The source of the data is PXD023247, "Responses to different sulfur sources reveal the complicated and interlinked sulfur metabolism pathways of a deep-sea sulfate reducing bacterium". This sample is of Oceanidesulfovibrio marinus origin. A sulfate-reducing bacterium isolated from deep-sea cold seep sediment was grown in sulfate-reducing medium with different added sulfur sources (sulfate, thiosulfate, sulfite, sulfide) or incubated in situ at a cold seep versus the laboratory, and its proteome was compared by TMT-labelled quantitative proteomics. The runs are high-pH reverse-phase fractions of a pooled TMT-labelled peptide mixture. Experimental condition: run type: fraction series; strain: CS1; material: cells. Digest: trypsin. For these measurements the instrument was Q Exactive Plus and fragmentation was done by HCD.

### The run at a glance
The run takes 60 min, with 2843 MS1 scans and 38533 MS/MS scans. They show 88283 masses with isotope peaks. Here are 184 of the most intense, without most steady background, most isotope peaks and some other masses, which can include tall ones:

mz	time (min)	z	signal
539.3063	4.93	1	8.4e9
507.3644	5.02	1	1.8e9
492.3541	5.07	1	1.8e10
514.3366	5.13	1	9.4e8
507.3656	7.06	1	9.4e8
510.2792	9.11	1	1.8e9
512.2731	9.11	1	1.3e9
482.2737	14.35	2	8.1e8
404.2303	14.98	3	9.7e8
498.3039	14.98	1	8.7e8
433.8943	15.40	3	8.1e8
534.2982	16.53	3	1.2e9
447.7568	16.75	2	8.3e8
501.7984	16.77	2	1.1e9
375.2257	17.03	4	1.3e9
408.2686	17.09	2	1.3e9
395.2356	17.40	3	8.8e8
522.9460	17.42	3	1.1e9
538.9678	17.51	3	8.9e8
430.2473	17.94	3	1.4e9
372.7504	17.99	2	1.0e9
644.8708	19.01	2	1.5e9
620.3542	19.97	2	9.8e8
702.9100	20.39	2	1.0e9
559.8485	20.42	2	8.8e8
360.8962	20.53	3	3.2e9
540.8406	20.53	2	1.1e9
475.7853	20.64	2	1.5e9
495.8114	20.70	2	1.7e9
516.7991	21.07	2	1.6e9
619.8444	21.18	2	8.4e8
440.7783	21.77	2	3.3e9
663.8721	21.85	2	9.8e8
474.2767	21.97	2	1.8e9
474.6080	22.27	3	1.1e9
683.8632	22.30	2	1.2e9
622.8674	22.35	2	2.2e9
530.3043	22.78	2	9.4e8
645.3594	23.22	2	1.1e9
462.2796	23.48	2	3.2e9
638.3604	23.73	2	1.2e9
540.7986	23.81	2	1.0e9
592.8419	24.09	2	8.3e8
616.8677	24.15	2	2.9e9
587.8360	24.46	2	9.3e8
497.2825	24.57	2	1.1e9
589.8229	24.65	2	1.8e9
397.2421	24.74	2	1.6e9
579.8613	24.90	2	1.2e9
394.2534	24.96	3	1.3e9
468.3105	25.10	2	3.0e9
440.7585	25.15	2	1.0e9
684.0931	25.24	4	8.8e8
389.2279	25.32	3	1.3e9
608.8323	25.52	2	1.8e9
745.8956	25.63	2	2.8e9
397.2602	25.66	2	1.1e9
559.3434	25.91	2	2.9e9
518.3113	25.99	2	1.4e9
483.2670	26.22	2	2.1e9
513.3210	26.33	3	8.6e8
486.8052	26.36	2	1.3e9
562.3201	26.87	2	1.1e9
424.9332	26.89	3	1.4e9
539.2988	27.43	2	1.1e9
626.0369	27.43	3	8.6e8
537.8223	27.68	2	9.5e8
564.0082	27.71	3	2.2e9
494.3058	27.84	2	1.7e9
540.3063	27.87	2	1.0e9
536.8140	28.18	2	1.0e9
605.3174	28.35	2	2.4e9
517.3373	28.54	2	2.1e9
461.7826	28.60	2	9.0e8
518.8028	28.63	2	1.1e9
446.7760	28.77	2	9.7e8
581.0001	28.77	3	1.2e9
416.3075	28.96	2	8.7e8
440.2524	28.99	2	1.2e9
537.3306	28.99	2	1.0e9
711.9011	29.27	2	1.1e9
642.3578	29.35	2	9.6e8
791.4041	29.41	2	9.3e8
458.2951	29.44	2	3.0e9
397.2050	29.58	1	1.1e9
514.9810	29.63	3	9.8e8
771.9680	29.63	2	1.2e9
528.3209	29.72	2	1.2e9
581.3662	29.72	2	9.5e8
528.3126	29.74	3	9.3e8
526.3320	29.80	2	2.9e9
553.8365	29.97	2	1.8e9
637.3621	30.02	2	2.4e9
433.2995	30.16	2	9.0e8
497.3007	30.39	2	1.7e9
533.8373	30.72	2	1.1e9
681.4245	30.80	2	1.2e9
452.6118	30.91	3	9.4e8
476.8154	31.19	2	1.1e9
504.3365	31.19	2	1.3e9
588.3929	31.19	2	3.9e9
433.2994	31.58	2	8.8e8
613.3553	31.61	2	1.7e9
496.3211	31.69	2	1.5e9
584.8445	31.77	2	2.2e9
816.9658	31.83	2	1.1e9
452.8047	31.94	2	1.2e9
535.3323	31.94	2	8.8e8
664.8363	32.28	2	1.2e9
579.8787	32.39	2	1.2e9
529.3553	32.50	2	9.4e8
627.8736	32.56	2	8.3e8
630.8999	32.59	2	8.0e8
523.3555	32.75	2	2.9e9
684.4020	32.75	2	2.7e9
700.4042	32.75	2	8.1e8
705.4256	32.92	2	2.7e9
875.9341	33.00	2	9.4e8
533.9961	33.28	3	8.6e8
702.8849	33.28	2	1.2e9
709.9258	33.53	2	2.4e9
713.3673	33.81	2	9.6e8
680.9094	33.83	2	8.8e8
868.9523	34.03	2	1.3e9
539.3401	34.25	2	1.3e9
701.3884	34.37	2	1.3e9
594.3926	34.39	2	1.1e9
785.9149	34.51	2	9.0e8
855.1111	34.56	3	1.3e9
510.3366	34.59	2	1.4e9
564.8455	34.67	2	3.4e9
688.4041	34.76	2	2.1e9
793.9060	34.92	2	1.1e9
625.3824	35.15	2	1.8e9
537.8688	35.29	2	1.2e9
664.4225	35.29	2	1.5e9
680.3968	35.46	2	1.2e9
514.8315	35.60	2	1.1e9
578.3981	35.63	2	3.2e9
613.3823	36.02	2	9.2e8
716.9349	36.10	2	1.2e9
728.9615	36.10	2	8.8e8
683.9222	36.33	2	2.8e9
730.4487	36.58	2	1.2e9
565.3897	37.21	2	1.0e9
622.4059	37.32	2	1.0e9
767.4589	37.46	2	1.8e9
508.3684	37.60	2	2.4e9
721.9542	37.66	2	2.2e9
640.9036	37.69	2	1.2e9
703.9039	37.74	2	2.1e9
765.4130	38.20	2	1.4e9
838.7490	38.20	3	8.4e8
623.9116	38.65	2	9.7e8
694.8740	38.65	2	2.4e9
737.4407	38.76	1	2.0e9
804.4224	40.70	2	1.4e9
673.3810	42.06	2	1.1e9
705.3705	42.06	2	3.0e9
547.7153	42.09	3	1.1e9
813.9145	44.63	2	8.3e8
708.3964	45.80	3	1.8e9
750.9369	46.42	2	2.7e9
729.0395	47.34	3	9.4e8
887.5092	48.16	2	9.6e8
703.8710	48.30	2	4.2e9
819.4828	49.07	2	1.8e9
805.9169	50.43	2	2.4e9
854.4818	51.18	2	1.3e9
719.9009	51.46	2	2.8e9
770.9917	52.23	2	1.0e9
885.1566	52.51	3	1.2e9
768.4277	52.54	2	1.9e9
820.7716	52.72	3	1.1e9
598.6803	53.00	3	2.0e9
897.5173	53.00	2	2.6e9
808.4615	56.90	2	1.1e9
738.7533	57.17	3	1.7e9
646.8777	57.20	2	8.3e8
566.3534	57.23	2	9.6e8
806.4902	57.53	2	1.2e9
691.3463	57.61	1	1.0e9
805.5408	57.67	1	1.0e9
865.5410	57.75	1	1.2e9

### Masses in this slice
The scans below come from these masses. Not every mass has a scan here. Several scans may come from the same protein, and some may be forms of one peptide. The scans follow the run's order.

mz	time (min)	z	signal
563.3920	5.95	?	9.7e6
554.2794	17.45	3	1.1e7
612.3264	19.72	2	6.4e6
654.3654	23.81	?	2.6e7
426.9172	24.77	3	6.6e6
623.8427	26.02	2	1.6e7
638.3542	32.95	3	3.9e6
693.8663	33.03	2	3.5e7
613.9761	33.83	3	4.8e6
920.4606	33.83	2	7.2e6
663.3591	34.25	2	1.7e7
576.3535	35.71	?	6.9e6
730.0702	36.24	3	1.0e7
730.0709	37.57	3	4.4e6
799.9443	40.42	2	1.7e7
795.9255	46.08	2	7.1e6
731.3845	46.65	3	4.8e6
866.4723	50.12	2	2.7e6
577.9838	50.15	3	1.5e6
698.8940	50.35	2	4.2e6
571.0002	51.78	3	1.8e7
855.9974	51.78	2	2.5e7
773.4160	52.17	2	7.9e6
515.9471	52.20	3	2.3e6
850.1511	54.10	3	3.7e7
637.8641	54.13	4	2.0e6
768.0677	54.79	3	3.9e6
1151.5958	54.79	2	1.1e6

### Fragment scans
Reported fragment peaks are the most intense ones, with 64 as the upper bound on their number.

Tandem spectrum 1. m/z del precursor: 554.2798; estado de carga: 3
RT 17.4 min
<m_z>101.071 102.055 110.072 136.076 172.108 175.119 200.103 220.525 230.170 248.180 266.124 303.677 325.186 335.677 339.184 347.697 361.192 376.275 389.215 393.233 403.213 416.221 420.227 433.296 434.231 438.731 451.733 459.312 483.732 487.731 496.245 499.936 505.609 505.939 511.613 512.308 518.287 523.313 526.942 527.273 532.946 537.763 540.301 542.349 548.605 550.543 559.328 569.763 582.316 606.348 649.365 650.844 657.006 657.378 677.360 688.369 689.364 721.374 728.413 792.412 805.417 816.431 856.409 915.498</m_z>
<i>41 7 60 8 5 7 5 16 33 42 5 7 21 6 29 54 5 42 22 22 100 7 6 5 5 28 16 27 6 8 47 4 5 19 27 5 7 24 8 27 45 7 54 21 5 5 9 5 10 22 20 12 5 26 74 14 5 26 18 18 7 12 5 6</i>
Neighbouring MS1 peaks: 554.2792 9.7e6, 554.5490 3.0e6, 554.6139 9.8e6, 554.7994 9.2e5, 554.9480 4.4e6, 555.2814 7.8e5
Interpreted peaks: Q immonium at 101.071 | H immonium at 110.072 | Y immonium at 136.076 | int QA-CO at 172.108 | int QA at 200.103 | whole tag at 230.170 | int HQ at 266.124 | y3-CH4SO++ at 303.677 | y3++ at 335.677 | b3++ at 339.184 | y1 at 376.275 | b1 at 393.233 | b4++ at 403.213 | b5++ at 438.731 | y2-CH4SO at 459.312 | y6-H2O++ at 483.732 | b6-NH3++ at 487.731 | b6++ at 496.245 | a2 at 512.308 | y2 at 523.313 | precursor-CH4SO+++ at 532.946 | b2 at 540.301 | precursor-NH3+++ at 548.605 | b7++ at 569.763 | y3-CH4SO at 606.348 | a3 at 649.365 | b3 at 677.360 | y4-CH4SO at 721.374 | y5-CH4SO at 792.412 | b4 at 805.417 | y5 at 856.409
Candidate: [+229.1629]-YFHQADM[+15.9949]M[+15.9949]K[+229.1629]
Confidence in the match: 99%
From: Small ribosomal subunit protein uS4 (rpsD, A0A6P1ZCP6)

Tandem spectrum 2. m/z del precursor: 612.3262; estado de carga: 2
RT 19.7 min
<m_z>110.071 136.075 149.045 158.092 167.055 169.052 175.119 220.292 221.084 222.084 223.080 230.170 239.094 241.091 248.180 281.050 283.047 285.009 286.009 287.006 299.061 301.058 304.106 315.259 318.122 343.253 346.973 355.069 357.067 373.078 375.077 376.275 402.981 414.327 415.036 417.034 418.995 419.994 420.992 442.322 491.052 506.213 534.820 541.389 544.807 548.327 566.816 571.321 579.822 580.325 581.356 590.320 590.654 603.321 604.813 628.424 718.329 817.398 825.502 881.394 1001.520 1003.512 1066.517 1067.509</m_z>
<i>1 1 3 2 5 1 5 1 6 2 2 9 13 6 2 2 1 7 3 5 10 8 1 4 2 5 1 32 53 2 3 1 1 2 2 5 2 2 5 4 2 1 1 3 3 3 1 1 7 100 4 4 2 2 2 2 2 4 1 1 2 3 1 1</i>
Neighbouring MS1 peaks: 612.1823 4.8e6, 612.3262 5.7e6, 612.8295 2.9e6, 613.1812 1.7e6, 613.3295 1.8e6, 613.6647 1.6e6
Interpreted peaks: y1-NH3 at 158.092 | y1 at 175.119 | whole tag at 230.170 | a1 at 315.259 | y2-NH3 at 318.122 | b1 at 343.253 | a2 at 414.327 | b2 at 442.322 | b3 at 541.389 | precursor-CH4SO++ at 580.325 | precursor-H2O++ at 603.321 | b4 at 628.424 | y6-CH4SO at 718.329 | y7-CH4SO at 817.398 | b6-CH4SO at 825.502 | y7 at 881.394
Candidate: [+229.1629]-IVVSM[+15.9949]NC[+57.0215]R
Confidence in the match: 90%
From: Flavin-dependent thymidylate synthase (thyX, A0A6P1ZKV8)

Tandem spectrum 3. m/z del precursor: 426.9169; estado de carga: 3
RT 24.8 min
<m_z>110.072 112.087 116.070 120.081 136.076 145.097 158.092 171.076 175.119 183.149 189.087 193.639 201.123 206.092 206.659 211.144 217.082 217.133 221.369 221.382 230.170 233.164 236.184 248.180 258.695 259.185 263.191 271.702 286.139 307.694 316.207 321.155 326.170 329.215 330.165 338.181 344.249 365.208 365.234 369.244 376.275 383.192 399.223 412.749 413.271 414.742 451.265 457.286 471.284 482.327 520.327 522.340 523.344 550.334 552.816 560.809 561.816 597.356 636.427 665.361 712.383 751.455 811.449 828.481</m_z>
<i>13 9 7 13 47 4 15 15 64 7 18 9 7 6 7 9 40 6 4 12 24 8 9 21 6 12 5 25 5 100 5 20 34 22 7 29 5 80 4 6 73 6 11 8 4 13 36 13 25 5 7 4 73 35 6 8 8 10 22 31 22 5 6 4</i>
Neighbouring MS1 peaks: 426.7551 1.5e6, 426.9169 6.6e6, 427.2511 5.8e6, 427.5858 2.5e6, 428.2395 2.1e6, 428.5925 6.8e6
Interpreted peaks: R-NH3 immonium at 112.087 | Y immonium at 136.076 | y1-NH3 at 158.092 | y1 at 175.119 | b1++ at 193.639 | whole tag at 230.170 | b3++ at 307.694 | y2-NH3 at 321.155 | y2 at 338.181 | b4++ at 365.208 | b5++ at 414.742 | y3 at 451.265 | b6++ at 471.284 | b2-NH3 at 482.327 | y4 at 550.334 | b7++ at 552.816 | b3-NH3 at 597.356 | y5 at 665.361 | b4-NH3 at 712.383 | b5-NH3 at 811.449 | b5 at 828.481
Candidate: [+229.1629]-RLDN[+0.9840]VIYR
Confidence in the match: 99%
From: Small ribosomal subunit protein uS4 (rpsD, A0A6P1ZCP6)

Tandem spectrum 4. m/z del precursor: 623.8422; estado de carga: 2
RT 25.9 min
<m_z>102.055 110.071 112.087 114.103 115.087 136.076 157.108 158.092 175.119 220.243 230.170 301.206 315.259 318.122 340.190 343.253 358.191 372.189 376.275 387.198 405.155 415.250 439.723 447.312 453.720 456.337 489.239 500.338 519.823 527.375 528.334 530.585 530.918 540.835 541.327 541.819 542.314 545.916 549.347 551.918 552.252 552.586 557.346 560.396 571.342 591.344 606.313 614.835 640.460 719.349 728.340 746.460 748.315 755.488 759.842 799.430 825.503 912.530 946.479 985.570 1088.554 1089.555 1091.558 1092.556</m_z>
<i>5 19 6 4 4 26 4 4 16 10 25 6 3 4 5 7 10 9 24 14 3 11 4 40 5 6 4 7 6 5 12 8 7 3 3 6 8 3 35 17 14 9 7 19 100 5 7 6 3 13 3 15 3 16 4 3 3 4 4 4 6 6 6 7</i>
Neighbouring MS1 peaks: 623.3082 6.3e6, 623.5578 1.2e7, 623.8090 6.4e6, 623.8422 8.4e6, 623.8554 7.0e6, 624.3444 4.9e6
Interpreted peaks: R-NH3 immonium at 112.087 | y1-H2O at 157.108 | y1-NH3 at 158.092 | y1 at 175.119 | whole tag at 230.170 | b1 at 301.206 | y2-NH3 at 318.122 | y3-NH3 at 405.155 | b2 at 415.250 | a3 at 500.338 | b3 at 528.334 | precursor-H2O++ at 614.835 | y6 at 719.349 | b6 at 825.503 | b7 at 912.530 | y8 at 946.479
Candidate: [+229.1629]-ANIPSLSC[+57.0215]R
Confidence in the match: 80%
From: Small ribosomal subunit protein uS4 (rpsD, A0A6P1ZCP6), if the peptide is right

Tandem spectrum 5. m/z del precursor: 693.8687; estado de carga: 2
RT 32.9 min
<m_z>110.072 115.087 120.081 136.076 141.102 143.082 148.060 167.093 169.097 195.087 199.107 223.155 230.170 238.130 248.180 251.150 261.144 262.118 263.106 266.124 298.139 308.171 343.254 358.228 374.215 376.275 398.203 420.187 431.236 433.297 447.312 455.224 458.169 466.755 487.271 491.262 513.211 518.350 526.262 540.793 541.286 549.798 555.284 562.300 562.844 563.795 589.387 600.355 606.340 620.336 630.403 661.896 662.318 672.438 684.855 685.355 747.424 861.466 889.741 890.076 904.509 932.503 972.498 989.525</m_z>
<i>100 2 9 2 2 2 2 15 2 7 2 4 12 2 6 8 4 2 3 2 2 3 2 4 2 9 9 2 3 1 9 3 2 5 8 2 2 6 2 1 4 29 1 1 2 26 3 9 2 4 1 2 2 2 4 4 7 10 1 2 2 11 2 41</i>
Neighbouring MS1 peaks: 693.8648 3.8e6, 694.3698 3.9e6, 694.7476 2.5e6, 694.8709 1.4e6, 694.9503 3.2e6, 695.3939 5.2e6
Interpreted peaks: H immonium at 110.072 | F immonium at 120.081 | y1 at 148.060 | int GH-CO at 167.093 | int GH at 195.087 | int HL-CO at 223.155 | whole tag at 230.170 | int HL at 251.150 | y2 at 261.144 | int FN at 262.118 | int AGH at 266.124 | int GHL at 308.171 | b1 at 358.228 | y3 at 398.203 | y4 at 455.224 | b2 at 487.271 | y5 at 526.262 | b8-NH3++ at 555.284 | b8++ at 563.795 | b3 at 600.355 | b9++ at 620.336 | precursor-H2O++ at 684.855 | precursor-NH3++ at 685.355 | b4 at 747.424 | b5 at 861.466 | a6 at 904.509 | b6 at 932.503 | b7-NH3 at 972.498 | b7 at 989.525
Candidate: [+229.1629]-QELFNAGHLE
Confidence in the match: 99%
From: Glucan biosynthesis protein D (E8L03_05290, A0ABX6NCQ1)

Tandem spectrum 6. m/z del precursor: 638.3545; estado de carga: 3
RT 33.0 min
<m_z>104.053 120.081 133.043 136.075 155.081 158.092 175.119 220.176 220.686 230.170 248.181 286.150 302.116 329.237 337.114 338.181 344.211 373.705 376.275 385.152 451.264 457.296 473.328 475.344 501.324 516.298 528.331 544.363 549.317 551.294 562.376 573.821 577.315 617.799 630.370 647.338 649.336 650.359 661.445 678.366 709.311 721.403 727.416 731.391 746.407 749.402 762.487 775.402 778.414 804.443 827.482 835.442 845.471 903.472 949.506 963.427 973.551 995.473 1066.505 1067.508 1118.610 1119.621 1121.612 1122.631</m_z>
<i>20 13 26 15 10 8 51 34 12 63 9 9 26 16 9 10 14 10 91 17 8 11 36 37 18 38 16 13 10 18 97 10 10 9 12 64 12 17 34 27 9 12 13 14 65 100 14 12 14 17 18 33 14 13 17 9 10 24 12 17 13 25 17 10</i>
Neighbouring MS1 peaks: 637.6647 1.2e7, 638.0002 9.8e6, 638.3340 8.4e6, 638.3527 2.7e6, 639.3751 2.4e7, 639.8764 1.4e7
Interpreted peaks: M immonium at 104.053 | F immonium at 120.081 | whole tag at 230.170 | int PGM[+15.9949] at 302.116 | y1 at 376.275 | y2 at 475.344 | y3-H2O at 544.363 | a3 at 549.317 | y3 at 562.376 | y9-H2O++ at 573.821 | b3 at 577.315 | y4 at 661.445 | b4 at 678.366 | a5 at 721.403 | b5-H2O at 731.391 | b5 at 749.402 | y5 at 762.487 | b7 at 903.472
Candidate: [+229.1629]-FAETAPGM[+15.9949]TTVSVK[+229.1629]
Confidence in the match: 99%
From: DUF3568 family protein (DQK91_10785, A0A6P1ZHF4)

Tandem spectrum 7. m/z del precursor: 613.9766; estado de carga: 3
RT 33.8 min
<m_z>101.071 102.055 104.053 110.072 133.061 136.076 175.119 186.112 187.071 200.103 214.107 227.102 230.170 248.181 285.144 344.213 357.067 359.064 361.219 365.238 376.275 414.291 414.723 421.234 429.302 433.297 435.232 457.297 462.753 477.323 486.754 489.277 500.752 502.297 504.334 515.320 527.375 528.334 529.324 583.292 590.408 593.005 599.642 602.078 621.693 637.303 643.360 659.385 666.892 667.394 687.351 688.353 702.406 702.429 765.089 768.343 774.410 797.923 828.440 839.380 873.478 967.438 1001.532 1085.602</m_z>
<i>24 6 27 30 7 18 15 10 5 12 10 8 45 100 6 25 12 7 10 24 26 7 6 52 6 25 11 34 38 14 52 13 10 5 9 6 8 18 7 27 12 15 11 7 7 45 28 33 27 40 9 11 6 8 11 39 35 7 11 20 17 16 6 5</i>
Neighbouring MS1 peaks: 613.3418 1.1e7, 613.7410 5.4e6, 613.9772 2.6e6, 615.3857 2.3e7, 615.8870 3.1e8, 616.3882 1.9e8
Interpreted peaks: Q immonium at 101.071 | E immonium at 102.055 | M immonium at 104.053 | Y immonium at 136.076 | y1 at 175.119 | whole tag at 230.170 | y3 at 361.219 | a1 at 365.238 | y4 at 489.277 | b3 at 637.303 | y6 at 659.385 | b4 at 768.343 | y7 at 774.410 | b5 at 839.380 | y8 at 873.478 | b6 at 967.438 | y9 at 1001.532
Candidate: [+229.1629]-YEDMAQVDGLQSVR
Confidence in the match: 99%
From: PNPLA domain-containing protein (E8L03_05415, A0ABX6NDT2)

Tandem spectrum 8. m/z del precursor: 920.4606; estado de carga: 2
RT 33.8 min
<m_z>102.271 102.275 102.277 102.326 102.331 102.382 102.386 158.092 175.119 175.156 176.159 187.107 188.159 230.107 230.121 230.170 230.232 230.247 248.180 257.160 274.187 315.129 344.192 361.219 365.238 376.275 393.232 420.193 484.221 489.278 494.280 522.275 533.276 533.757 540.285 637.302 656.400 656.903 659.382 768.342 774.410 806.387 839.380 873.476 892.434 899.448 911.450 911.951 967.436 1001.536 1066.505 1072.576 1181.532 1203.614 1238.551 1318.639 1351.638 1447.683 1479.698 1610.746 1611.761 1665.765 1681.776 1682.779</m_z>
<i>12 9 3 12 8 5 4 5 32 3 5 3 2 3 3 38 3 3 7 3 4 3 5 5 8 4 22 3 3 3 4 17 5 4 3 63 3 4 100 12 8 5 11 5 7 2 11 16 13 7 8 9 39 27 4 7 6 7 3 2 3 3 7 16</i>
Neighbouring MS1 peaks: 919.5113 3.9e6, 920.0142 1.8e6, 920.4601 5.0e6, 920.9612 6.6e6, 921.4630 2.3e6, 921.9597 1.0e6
Same neutral mass as scan 7, at another charge and at about the same time. Shared peaks include scan 7's b6, y1, y3, y4, y6, y7, y8 and y9.
Interpreted peaks: y1-NH3 at 158.092 | y1 at 175.119 | int SV at 187.107 | whole tag at 230.170 | y2-NH3 at 257.160 | y2 at 274.187 | y3-NH3 at 344.192 | y3 at 361.219 | a1 at 365.238 | b1 at 393.232 | y4 at 489.278 | a2 at 494.280 | b2 at 522.275 | b3 at 637.302 | y6 at 659.382 | b4 at 768.342 | y7 at 774.410 | b5 at 839.380 | y8 at 873.476 | precursor-H2O++ at 911.450 | precursor-NH3++ at 911.951 | b6 at 967.436 | y9 at 1001.536 | b7 at 1066.505 | y10 at 1072.576 | b8 at 1181.532 | y11 at 1203.614 | b9 at 1238.551 | y12 at 1318.639 | b10 at 1351.638 | y13 at 1447.683 | b11 at 1479.698
Candidate: [+229.1629]-YEDMAQVDGLQSVR
Confidence in the match: 99%
From: PNPLA domain-containing protein (E8L03_05415, A0ABX6NDT2)

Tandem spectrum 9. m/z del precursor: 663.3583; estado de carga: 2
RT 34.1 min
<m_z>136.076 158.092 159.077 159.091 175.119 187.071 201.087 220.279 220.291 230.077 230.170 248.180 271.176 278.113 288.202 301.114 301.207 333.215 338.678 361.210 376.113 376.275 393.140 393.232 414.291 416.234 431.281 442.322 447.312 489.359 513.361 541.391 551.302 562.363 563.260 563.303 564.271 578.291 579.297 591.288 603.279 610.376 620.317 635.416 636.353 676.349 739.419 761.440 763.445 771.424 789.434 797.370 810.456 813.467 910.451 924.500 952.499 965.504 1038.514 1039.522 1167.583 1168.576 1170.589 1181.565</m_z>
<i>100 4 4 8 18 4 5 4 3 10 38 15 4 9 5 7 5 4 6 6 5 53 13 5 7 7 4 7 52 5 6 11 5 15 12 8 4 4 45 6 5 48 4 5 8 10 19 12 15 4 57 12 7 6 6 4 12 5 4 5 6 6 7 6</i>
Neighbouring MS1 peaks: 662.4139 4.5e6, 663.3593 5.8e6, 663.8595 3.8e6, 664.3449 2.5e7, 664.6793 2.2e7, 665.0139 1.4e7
Interpreted peaks: Y immonium at 136.076 | y1-NH3 at 158.092 | y1 at 175.119 | whole tag at 230.170 | y2-NH3 at 271.176 | y2 at 288.202 | a1 at 333.215 | b1 at 361.210 | y6 at 763.445 | b5 at 797.370 | b6 at 910.451 | y8 at 965.504 | b7 at 1038.514
Candidate: [+229.1629]-MSDYAIQLR
Confidence in the match: 99%
From: Small ribosomal subunit protein uS4 (rpsD, A0A6P1ZCP6)
Likely interfering peptide: [+229.1629]-YGEPLYNDAEYAK[+229.1629], 3+, precursor 664.34. Ions: y1 at 376.275 | y2 at 447.312 | b3 at 579.297 | y3 at 610.376 | b4 at 676.349 | y4 at 739.419 | b5 at 789.434 | y5 at 810.456 | b6 at 952.499 | y7 at 1039.522 | b8 at 1181.565

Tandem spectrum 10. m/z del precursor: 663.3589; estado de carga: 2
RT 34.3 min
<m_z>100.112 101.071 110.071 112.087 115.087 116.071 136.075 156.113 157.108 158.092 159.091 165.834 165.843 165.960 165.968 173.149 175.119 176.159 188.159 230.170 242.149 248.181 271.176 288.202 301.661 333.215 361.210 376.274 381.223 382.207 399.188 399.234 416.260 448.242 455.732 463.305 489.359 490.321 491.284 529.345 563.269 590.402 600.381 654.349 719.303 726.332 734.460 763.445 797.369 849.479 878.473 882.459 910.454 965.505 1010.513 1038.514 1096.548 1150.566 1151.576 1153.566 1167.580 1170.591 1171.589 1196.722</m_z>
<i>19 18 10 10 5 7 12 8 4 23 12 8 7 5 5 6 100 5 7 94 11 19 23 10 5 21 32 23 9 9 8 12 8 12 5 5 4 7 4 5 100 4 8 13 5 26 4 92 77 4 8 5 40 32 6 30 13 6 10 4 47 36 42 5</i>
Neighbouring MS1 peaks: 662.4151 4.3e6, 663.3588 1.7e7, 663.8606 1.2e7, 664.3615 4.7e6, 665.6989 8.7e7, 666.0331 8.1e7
The same precursor as scan 9 and at about the same time. The peaks in common include that scan's b1, b5, b6, b7, y1, y2, y6 and y8.
Interpreted peaks: Q immonium at 101.071 | R-NH3 immonium at 112.087 | Y immonium at 136.075 | y1-H2O at 157.108 | y1-NH3 at 158.092 | y1 at 175.119 | whole tag at 230.170 | int IQ at 242.149 | y2-NH3 at 271.176 | y2 at 288.202 | a1 at 333.215 | b1 at 361.210 | y3-NH3 at 399.234 | y3 at 416.260 | b2 at 448.242 | y4 at 529.345 | b3 at 563.269 | y5 at 600.381 | precursor-H2O++ at 654.349 | b4 at 726.332 | y6 at 763.445 | b5 at 797.369 | y7 at 878.473 | a6 at 882.459 | b6 at 910.454 | y8 at 965.505 | a7 at 1010.513 | b7 at 1038.514
Candidate: [+229.1629]-MSDYAIQLR
Confidence in the match: 99%
From: Small ribosomal subunit protein uS4 (rpsD, A0A6P1ZCP6)

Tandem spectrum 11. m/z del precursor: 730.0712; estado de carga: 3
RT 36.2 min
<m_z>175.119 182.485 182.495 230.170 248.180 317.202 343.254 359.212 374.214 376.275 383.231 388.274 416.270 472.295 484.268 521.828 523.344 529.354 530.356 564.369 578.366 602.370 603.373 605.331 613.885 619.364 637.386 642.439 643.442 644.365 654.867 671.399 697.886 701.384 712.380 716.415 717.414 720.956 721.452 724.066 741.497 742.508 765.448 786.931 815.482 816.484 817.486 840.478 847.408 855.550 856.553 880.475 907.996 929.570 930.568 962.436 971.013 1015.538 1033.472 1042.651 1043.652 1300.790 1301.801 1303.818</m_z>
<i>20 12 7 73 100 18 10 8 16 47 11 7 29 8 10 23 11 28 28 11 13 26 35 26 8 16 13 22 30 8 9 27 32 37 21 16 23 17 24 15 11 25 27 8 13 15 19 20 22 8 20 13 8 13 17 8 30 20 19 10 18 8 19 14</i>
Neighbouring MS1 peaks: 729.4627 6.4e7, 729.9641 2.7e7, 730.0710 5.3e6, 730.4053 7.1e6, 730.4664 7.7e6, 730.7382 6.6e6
Interpreted peaks: whole tag at 230.170 | y1 at 376.275 | b6++ at 484.268 | y2 at 523.344 | b8++ at 605.331 | y3 at 637.386 | b9++ at 654.867 | b10++ at 712.380 | precursor-H2O+++ at 724.066 | y5 at 765.448 | y6 at 880.475
Candidate: [+229.1629]-RPQP[+15.9949]GWLEVDGANFK[+229.1629]
Confidence in the match: 60%
Lower-ranked matches: [+229.1629]-RPQPGW[+15.9949]LEVDGANFK[+229.1629] (confidence 5%)
Positional isomers that this scan does not fully resolve.
From: Small ribosomal subunit protein uS4 (rpsD, A0A6P1ZCP6), if the peptide is right

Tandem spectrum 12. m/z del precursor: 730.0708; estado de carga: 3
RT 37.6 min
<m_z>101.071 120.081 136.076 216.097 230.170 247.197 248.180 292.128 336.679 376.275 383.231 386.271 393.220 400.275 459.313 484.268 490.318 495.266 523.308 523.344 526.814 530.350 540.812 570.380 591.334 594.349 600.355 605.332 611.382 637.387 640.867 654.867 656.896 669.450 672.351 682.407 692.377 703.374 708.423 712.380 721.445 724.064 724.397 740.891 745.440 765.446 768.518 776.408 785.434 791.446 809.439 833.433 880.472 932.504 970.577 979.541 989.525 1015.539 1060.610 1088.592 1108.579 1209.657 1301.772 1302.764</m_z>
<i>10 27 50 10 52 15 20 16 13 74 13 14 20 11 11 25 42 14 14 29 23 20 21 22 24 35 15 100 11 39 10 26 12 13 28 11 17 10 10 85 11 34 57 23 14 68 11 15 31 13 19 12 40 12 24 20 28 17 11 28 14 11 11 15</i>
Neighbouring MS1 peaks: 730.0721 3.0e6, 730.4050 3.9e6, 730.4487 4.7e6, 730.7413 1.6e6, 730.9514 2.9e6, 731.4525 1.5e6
Interpreted peaks: Q immonium at 101.071 | F immonium at 120.081 | whole tag at 230.170 | y1 at 376.275 | b1 at 386.271 | b6++ at 484.268 | y2 at 523.344 | b7++ at 540.812 | b8++ at 605.332 | b3 at 611.382 | y3 at 637.387 | b9++ at 654.867 | b10-H2O++ at 703.374 | y4 at 708.423 | b10++ at 712.380 | precursor-H2O+++ at 724.064 | precursor-NH3+++ at 724.397 | b11++ at 740.891 | y5 at 765.446 | b12++ at 776.408 | b13++ at 833.433 | y6 at 880.472 | y7 at 979.541 | y8 at 1108.579 | b8 at 1209.657
Candidate: [+229.1629]-RPQP[+15.9949]GWLEVDGANFK[+229.1629]
Confidence in the match: 75%
From: Small ribosomal subunit protein uS4 (rpsD, A0A6P1ZCP6), if the peptide is right

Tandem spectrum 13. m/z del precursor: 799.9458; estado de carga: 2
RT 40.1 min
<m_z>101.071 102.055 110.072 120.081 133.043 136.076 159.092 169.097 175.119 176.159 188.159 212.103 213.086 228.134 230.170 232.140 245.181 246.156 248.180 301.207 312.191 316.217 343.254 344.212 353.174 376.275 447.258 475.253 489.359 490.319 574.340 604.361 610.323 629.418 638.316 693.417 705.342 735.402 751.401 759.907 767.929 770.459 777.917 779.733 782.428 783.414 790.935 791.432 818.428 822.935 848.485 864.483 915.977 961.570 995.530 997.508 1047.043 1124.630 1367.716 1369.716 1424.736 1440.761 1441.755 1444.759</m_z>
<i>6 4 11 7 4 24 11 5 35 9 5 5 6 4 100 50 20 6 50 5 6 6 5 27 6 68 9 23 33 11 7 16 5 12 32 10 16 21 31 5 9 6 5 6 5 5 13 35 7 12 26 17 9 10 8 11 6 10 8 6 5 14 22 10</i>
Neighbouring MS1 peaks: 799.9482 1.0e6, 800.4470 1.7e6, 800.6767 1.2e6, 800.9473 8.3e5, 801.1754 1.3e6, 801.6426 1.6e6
Interpreted peaks: Y immonium at 136.076 | whole tag at 230.170 | a1 at 316.217 | b1 at 344.212 | y1 at 376.275 | a2 at 447.258 | b2 at 475.253 | y2 at 490.319 | y3 at 604.361 | a3 at 610.323 | b3 at 638.316 | y4 at 735.402 | b4 at 751.401 | precursor-H2O++ at 790.935 | precursor-NH3++ at 791.432 | y5 at 848.485 | b5 at 864.483 | y6 at 961.570 | b6 at 995.530 | y7 at 1124.630
Candidate: [+229.1629]-NMYIIMNNK[+229.1629]
Confidence in the match: 99%
From: PNPLA domain-containing protein (E8L03_05415, A0ABX6NDT2)

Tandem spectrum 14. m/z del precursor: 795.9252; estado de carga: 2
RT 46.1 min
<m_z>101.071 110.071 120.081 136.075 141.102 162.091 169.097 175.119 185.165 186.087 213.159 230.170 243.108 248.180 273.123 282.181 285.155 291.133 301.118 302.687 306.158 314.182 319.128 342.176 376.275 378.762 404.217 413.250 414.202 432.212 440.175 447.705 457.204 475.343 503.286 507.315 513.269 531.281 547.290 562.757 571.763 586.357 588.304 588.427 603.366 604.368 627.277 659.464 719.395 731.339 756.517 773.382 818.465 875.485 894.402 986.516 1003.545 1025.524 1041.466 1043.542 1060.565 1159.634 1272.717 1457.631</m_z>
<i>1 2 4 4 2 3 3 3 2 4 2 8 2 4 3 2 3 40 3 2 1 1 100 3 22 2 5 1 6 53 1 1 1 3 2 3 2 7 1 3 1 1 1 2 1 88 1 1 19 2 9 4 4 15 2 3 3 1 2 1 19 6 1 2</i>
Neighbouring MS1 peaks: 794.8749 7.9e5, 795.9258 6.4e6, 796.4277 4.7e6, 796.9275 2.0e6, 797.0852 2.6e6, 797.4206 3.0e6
Interpreted peaks: no ion series assigned
Candidate: no peptide assigned

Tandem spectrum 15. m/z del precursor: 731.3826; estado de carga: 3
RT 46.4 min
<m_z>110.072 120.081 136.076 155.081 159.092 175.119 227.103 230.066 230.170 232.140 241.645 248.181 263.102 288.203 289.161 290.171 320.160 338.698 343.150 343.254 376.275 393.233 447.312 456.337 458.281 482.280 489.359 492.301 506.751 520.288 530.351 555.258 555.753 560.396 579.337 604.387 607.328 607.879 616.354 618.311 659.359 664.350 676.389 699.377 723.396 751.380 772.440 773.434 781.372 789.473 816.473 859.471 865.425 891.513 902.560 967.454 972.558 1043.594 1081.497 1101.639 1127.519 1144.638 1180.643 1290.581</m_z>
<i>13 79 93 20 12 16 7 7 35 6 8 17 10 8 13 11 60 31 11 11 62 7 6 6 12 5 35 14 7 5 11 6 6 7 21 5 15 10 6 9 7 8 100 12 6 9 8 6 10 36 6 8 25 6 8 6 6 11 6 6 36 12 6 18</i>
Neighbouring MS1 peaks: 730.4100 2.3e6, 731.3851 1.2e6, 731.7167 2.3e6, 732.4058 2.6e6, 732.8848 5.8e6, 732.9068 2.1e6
Interpreted peaks: H immonium at 110.072 | F immonium at 120.081 | Y immonium at 136.076 | y1 at 175.119 | whole tag at 230.170 | y2 at 232.140 | y4++ at 241.645 | int FD at 263.102 | y5++ at 290.171 | y6++ at 338.698 | b1 at 393.233 | y4 at 482.280 | b2 at 492.301 | y5 at 579.337 | b3 at 607.328 | y6-NH3 at 659.359 | b4 at 664.350 | y6 at 676.389 | b5 at 751.380 | y7-NH3 at 772.440 | y7 at 789.473 | b6 at 865.425 | y8 at 902.560 | b8 at 1127.519 | y10 at 1180.643 | b9 at 1290.581
Candidate: [+229.1629]-YVDGSNFDYILPPHIGR
Confidence in the match: 99%
From: Flavin-dependent thymidylate synthase (thyX, A0A6P1ZKV8)

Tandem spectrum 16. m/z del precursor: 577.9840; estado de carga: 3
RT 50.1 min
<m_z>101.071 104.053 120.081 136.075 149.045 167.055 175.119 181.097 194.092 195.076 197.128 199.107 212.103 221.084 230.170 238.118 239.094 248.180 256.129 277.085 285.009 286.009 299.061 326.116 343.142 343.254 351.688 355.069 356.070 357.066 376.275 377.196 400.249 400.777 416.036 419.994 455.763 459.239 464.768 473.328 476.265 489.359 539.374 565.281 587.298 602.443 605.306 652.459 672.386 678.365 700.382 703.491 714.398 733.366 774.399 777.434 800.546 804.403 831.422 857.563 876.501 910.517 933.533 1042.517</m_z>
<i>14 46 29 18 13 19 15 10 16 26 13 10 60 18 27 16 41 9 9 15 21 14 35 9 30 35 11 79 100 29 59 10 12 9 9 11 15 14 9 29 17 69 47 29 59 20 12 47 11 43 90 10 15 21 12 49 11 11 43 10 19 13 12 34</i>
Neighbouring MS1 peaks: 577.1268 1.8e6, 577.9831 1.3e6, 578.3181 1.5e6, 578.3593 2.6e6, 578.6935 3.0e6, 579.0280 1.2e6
Interpreted peaks: Q immonium at 101.071 | M immonium at 104.053 | y1 at 175.119 | whole tag at 230.170 | b1 at 343.254 | y3 at 377.196 | y4-NH3 at 459.239 | y4 at 476.265 | b3 at 539.374 | y5-H2O at 587.298 | y5 at 605.306 | b4 at 652.459 | y6 at 733.366 | y7 at 804.403
Candidate: [+229.1629]-IPVIM[+15.9949]EAQEVMAR
Confidence in the match: 99%
From: Small ribosomal subunit protein uS4 (rpsD, A0A6P1ZCP6)
Likely interfering peptide: [+229.1629]-GYDIVVGPTILK[+229.1629], 3+, precursor 578.36. Ions: y1 at 376.275 | y2 at 489.359 | b3 at 565.281 | y3 at 602.443 | b4 at 678.365 | y4 at 703.491 | b5 at 777.434 | y5 at 800.546 | y6 at 857.563 | b6 at 876.501

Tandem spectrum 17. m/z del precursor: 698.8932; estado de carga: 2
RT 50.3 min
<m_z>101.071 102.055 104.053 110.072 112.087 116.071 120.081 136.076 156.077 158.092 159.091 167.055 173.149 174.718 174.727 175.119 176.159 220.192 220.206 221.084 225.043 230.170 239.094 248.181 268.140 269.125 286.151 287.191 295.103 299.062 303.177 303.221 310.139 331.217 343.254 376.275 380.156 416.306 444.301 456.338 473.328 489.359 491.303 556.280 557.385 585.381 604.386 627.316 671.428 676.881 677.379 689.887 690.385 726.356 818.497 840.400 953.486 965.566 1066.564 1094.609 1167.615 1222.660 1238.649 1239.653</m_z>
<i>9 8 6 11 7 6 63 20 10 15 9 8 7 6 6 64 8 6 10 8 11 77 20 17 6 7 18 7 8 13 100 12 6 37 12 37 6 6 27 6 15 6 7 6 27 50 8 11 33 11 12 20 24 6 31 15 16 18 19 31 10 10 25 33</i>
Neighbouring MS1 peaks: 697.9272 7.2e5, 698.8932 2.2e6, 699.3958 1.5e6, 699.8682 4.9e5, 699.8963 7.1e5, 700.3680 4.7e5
Interpreted peaks: Q immonium at 101.071 | E immonium at 102.055 | R-NH3 immonium at 112.087 | F immonium at 120.081 | y1-NH3 at 158.092 | y1 at 175.119 | whole tag at 230.170 | y2-NH3 at 286.151 | y2 at 303.177 | a1 at 303.221 | b1 at 331.217 | a2 at 416.306 | b2 at 444.301 | b3 at 557.385 | b4 at 671.428 | precursor-H2O++ at 689.887 | precursor-NH3++ at 690.385 | y5 at 726.356 | b5 at 818.497 | y6 at 840.400 | y7 at 953.486 | b6 at 965.566 | y8 at 1066.564 | b7 at 1094.609 | b8 at 1222.660
Candidate: [+229.1629]-TLINFFEQR
Confidence in the match: 99%
From: Flavin-dependent thymidylate synthase (thyX, A0A6P1ZKV8)

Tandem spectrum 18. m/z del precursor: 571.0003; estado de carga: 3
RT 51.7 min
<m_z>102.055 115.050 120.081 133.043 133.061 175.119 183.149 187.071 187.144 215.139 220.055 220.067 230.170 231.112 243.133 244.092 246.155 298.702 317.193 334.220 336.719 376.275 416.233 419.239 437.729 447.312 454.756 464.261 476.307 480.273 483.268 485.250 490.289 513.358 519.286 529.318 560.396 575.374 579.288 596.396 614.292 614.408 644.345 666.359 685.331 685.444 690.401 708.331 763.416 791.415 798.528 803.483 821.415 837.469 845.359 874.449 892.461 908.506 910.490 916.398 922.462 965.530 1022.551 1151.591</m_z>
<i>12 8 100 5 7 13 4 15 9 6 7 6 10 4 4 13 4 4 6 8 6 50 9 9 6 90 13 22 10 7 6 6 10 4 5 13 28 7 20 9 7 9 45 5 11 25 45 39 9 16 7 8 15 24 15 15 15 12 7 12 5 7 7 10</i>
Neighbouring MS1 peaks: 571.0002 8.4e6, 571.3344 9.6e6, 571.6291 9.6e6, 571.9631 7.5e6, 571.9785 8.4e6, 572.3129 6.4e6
Interpreted peaks: E immonium at 102.055 | int GG at 115.050 | F immonium at 120.081 | int GE at 187.071 | int EL-CO at 215.139 | whole tag at 230.170 | int EL at 243.133 | int GGE at 244.092 | y1 at 376.275 | y2 at 447.312 | b2 at 476.307 | y3 at 560.396 | b3 at 575.374 | b4 at 690.401 | y6 at 803.483 | b5 at 837.469 | b6 at 908.506 | b7 at 965.530 | b8 at 1022.551 | b9 at 1151.591
Candidate: [+229.1629]-FVVDFAGGELAK[+229.1629]
Confidence in the match: 99%
From: Glucan biosynthesis protein D (E8L03_05290, A0ABX6NCQ1)
Likely interfering peptide: [+229.1629]-DALDFTIEDFAAR, 3+, precursor 571.63. Ions: y1 at 175.119 | y2 at 246.155 | y3 at 317.193 | b2 at 416.233 | y4 at 464.261 | b3 at 529.318 | y5 at 579.288 | b4 at 644.345 | y6 at 708.331 | b5 at 791.415 | y7 at 821.415 | b6 at 892.461 | y8 at 922.462

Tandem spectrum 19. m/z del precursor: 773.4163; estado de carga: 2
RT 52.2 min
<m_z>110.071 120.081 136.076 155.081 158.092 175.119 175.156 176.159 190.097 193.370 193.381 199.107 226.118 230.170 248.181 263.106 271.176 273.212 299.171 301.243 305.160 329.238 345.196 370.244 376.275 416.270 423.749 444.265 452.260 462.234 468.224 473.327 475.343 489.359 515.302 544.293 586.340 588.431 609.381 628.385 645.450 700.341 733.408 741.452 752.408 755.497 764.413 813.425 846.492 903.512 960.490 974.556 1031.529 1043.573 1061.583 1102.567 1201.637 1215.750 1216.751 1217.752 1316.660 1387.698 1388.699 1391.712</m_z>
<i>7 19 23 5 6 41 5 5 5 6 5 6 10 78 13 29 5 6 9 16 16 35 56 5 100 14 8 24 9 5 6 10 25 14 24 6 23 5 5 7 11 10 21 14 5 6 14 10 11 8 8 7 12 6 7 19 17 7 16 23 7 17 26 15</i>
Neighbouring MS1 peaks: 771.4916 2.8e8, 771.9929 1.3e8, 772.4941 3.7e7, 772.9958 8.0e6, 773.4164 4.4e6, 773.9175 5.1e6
Interpreted peaks: F immonium at 120.081 | Y immonium at 136.076 | y1-NH3 at 158.092 | y1 at 175.119 | whole tag at 230.170 | y2-NH3 at 305.160 | b1 at 345.196 | a2 at 416.270 | b2 at 444.265 | y3-NH3 at 468.224 | b3 at 515.302 | b4 at 586.340 | y6 at 700.341 | b5 at 733.408 | precursor-H2O++ at 764.413 | y7 at 813.425 | b6 at 846.492 | b7 at 903.512 | y8 at 960.490 | b8 at 974.556 | y9 at 1031.529 | b9-H2O at 1043.573 | b9 at 1061.583 | y10 at 1102.567 | y11 at 1201.637
Candidate: [+229.1629]-DVAAFLGASYFR
Confidence in the match: 99%
From: Glucan biosynthesis protein D (E8L03_05290, A0ABX6NCQ1)

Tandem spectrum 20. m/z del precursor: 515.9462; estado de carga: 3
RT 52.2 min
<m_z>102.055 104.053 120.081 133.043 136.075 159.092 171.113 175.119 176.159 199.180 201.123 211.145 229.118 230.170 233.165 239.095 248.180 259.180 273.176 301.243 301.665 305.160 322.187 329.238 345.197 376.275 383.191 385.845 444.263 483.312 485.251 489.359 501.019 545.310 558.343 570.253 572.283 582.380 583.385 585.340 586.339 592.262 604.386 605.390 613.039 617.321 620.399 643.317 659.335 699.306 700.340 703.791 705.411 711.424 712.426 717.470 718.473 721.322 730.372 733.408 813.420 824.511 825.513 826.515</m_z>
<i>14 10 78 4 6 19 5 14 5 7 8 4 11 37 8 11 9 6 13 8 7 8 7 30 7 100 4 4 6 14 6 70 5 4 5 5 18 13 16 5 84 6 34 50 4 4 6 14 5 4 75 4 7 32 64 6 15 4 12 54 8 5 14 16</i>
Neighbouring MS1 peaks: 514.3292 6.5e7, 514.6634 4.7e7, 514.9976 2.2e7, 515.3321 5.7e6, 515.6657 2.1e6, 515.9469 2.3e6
The same neutral mass as scan 19, at another charge and at about the same time. Shared peaks include that scan's b1, b2, b4, b5, y1, y6 and y7.
Interpreted peaks: F immonium at 120.081 | Y immonium at 136.075 | y1 at 175.119 | whole tag at 230.170 | y2-NH3 at 305.160 | y2 at 322.187 | b1 at 345.197 | b2 at 444.263 | y3 at 485.251 | a4 at 558.343 | y4 at 572.283 | b4 at 586.339 | y5 at 643.317 | y6 at 700.340 | a5 at 705.411 | b5 at 733.408 | y7 at 813.420
Candidate: [+229.1629]-DVAAFLGASYFR
Confidence in the match: 99%
From: Glucan biosynthesis protein D (E8L03_05290, A0ABX6NCQ1)

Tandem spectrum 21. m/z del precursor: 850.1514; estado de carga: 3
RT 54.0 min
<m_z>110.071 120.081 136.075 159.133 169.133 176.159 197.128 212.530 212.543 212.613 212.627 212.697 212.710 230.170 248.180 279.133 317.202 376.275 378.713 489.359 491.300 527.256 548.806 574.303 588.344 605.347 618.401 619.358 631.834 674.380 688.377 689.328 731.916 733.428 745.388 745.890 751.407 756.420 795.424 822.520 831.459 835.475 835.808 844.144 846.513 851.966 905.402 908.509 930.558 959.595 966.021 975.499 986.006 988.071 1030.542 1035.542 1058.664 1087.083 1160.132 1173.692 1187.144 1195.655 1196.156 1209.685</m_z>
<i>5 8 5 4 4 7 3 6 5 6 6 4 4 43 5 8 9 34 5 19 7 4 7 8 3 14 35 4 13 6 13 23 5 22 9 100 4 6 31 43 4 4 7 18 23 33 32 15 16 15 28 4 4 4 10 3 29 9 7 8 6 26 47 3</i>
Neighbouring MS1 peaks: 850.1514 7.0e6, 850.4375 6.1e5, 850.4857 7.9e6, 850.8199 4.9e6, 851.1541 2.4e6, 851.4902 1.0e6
Interpreted peaks: whole tag at 230.170 | b1 at 317.202 | y1 at 376.275 | y2 at 489.359 | b3 at 574.303 | y3 at 618.401 | b7++ at 631.834 | b8++ at 688.377 | b4 at 689.328 | y4 at 733.428 | b9++ at 745.890 | b10++ at 795.424 | y10++ at 822.520 | precursor-H2O+++ at 844.144 | y5 at 846.513 | b11++ at 851.966 | b6 at 905.402 | b12++ at 908.509 | y12++ at 930.558 | y6 at 959.595 | b13++ at 966.021 | y13++ at 988.071 | b14++ at 1030.542 | y7 at 1058.664 | b15++ at 1087.083 | y8 at 1173.692
Candidate: [+229.1629]-SQEDTDK[+229.1629]IDVIIDELK[+229.1629]
Confidence in the match: 99%
From: Rhodanese-like domain-containing protein (E8L03_12510, A0ABX6NGF0)

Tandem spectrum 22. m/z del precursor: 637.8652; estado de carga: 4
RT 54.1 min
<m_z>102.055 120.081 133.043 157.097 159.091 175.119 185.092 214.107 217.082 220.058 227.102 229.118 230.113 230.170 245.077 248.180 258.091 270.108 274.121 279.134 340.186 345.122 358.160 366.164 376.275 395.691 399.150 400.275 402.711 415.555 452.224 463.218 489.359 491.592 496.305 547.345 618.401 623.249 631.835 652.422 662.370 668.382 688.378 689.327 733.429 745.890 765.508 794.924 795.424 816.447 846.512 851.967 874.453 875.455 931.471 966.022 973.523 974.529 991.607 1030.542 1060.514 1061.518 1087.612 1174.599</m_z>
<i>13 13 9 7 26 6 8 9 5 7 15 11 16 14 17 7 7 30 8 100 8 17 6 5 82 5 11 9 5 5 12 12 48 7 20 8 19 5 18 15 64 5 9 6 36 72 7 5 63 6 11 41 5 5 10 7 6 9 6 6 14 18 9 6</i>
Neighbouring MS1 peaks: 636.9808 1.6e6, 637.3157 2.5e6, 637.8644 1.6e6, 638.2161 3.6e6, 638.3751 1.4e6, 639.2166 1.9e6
Same neutral mass as scan 21, in a different charge state and at about the same time. Recurring here: scan 21's b11++, b13++, b14++, y1, y2, y3, y4 and y5.
Interpreted peaks: E immonium at 102.055 | whole tag at 230.170 | int IDE at 358.160 | y1 at 376.275 | y2 at 489.359 | y3 at 618.401 | b7++ at 631.835 | b8++ at 688.378 | b4 at 689.327 | y4 at 733.429 | b9++ at 745.890 | b10++ at 795.424 | y5 at 846.512 | b11++ at 851.967 | b13++ at 966.022 | b14++ at 1030.542
Candidate: [+229.1629]-SQEDTDK[+229.1629]IDVIIDELK[+229.1629]
Confidence in the match: 99%
From: Rhodanese-like domain-containing protein (E8L03_12510, A0ABX6NGF0)

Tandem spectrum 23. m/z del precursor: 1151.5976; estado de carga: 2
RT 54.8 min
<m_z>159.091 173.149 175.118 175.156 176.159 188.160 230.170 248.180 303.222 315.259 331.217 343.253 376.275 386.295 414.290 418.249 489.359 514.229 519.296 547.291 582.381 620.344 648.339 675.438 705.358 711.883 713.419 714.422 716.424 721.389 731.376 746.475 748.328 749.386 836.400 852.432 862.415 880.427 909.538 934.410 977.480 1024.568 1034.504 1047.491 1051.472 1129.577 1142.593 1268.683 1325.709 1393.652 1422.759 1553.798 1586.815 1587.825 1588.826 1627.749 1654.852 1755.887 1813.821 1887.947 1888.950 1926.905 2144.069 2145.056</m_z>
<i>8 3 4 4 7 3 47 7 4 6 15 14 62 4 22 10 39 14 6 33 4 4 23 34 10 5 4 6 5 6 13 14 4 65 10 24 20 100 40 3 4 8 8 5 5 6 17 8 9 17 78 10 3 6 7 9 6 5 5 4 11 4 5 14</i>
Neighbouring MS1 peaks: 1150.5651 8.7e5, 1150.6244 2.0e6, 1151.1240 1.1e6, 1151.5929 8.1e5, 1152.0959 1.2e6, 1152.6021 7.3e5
Interpreted peaks: W immonium at 159.091 | whole tag at 230.170 | a1 at 303.222 | b1 at 331.217 | y1 at 376.275 | b2 at 418.249 | y2 at 489.359 | int PGPFD at 514.229 | a3 at 519.296 | b3 at 547.291 | a4 at 620.344 | b4 at 648.339 | y3 at 675.438 | y10++ at 711.883 | a5 at 721.389 | b5-H2O at 731.376 | y4 at 746.475 | b5 at 749.386 | a6 at 852.432 | b6-H2O at 862.415 | b6 at 880.427 | y5 at 909.538 | b7 at 977.480 | y6 at 1024.568 | b8 at 1034.504 | precursor-H2O++ at 1142.593 | y8 at 1268.683 | y9 at 1325.709 | b11 at 1393.652 | y10 at 1422.759 | y11 at 1553.798 | b13 at 1627.749 | y12 at 1654.852 | y13 at 1755.887 | b14 at 1813.821 | b15 at 1926.905
Candidate: [+229.1629]-TSETTMPGPFDYAWLK[+229.1629]
Confidence in the match: 99%
From: Glucan biosynthesis protein D (E8L03_05290, A0ABX6NCQ1)

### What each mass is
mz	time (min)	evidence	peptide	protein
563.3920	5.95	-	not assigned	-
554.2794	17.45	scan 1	[+229.1629]-YFHQADM[+15.9949]M[+15.9949]K[+229.1629]	rpsD
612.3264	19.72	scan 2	[+229.1629]-IVVSM[+15.9949]NC[+57.0215]R	thyX
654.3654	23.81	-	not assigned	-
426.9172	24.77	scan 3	[+229.1629]-RLDN[+0.9840]VIYR	rpsD
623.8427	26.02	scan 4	[+229.1629]-ANIPSLSC[+57.0215]R (uncertain)	rpsD, if the peptide is right
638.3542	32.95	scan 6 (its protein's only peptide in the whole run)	[+229.1629]-FAETAPGM[+15.9949]TTVSVK[+229.1629]	DUF3568 family protein (A0A6P1ZHF4) (rests on one peptide)
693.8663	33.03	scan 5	[+229.1629]-QELFNAGHLE	Glucan biosynthesis protein D (A0ABX6NCQ1)
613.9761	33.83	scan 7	[+229.1629]-YEDMAQVDGLQSVR	PNPLA domain-containing protein (A0ABX6NDT2)
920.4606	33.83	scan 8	[+229.1629]-YEDMAQVDGLQSVR	PNPLA domain-containing protein (A0ABX6NDT2)
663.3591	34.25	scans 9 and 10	[+229.1629]-MSDYAIQLR	rpsD
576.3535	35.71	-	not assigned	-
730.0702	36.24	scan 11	[+229.1629]-RPQP[+15.9949]GWLEVDGANFK[+229.1629] (uncertain)	rpsD, if the peptide is right
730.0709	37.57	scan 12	[+229.1629]-RPQP[+15.9949]GWLEVDGANFK[+229.1629] (uncertain)	rpsD, if the peptide is right
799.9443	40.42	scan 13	[+229.1629]-NMYIIMNNK[+229.1629]	PNPLA domain-containing protein (A0ABX6NDT2)
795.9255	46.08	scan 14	not assigned	-
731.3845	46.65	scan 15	[+229.1629]-YVDGSNFDYILPPHIGR	thyX
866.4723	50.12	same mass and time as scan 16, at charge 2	[+229.1629]-IPVIM[+15.9949]EAQEVMAR	rpsD
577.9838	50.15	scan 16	[+229.1629]-IPVIM[+15.9949]EAQEVMAR	rpsD
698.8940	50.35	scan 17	[+229.1629]-TLINFFEQR	thyX
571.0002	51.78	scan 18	[+229.1629]-FVVDFAGGELAK[+229.1629]	Glucan biosynthesis protein D (A0ABX6NCQ1)
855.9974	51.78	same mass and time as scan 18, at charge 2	[+229.1629]-FVVDFAGGELAK[+229.1629]	Glucan biosynthesis protein D (A0ABX6NCQ1)
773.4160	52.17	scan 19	[+229.1629]-DVAAFLGASYFR	Glucan biosynthesis protein D (A0ABX6NCQ1)
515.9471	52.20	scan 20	[+229.1629]-DVAAFLGASYFR	Glucan biosynthesis protein D (A0ABX6NCQ1)
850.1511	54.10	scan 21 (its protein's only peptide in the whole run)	[+229.1629]-SQEDTDK[+229.1629]IDVIIDELK[+229.1629]	Rhodanese-like domain-containing protein (A0ABX6NGF0) (rests on one peptide)
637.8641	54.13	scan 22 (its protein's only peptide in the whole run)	[+229.1629]-SQEDTDK[+229.1629]IDVIIDELK[+229.1629]	Rhodanese-like domain-containing protein (A0ABX6NGF0) (rests on one peptide)
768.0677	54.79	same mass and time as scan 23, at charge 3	[+229.1629]-TSETTMPGPFDYAWLK[+229.1629]	Glucan biosynthesis protein D (A0ABX6NCQ1)
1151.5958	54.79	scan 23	[+229.1629]-TSETTMPGPFDYAWLK[+229.1629]	Glucan biosynthesis protein D (A0ABX6NCQ1)

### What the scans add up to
- Scans 1, 3, 9, 10 and 16: 4 peptides of Small ribosomal subunit protein uS4 (rpsD, A0A6P1ZCP6). These scans cover residues 50-58, 77-85, 99-106 and 154-166 of its 208 residues. Scans 4, 11 and 12 may belong here too.
- Scans 2, 15 and 17: 3 peptides of Flavin-dependent thymidylate synthase (thyX, A0A6P1ZKV8). These scans cover residues 102-118 and 170-186 of its 242 residues.
- Scans 5, 18, 19, 20 and 23: 4 peptides of Glucan biosynthesis protein D (E8L03_05290, A0ABX6NCQ1). These scans cover residues 33-48, 164-175, 439-450 and 527-536 of its 536 residues.
- Scans 7, 8 and 13: 2 peptides of PNPLA domain-containing protein (E8L03_05415, A0ABX6NDT2). These scans cover residues 40-53 and 303-311 of its 405 residues.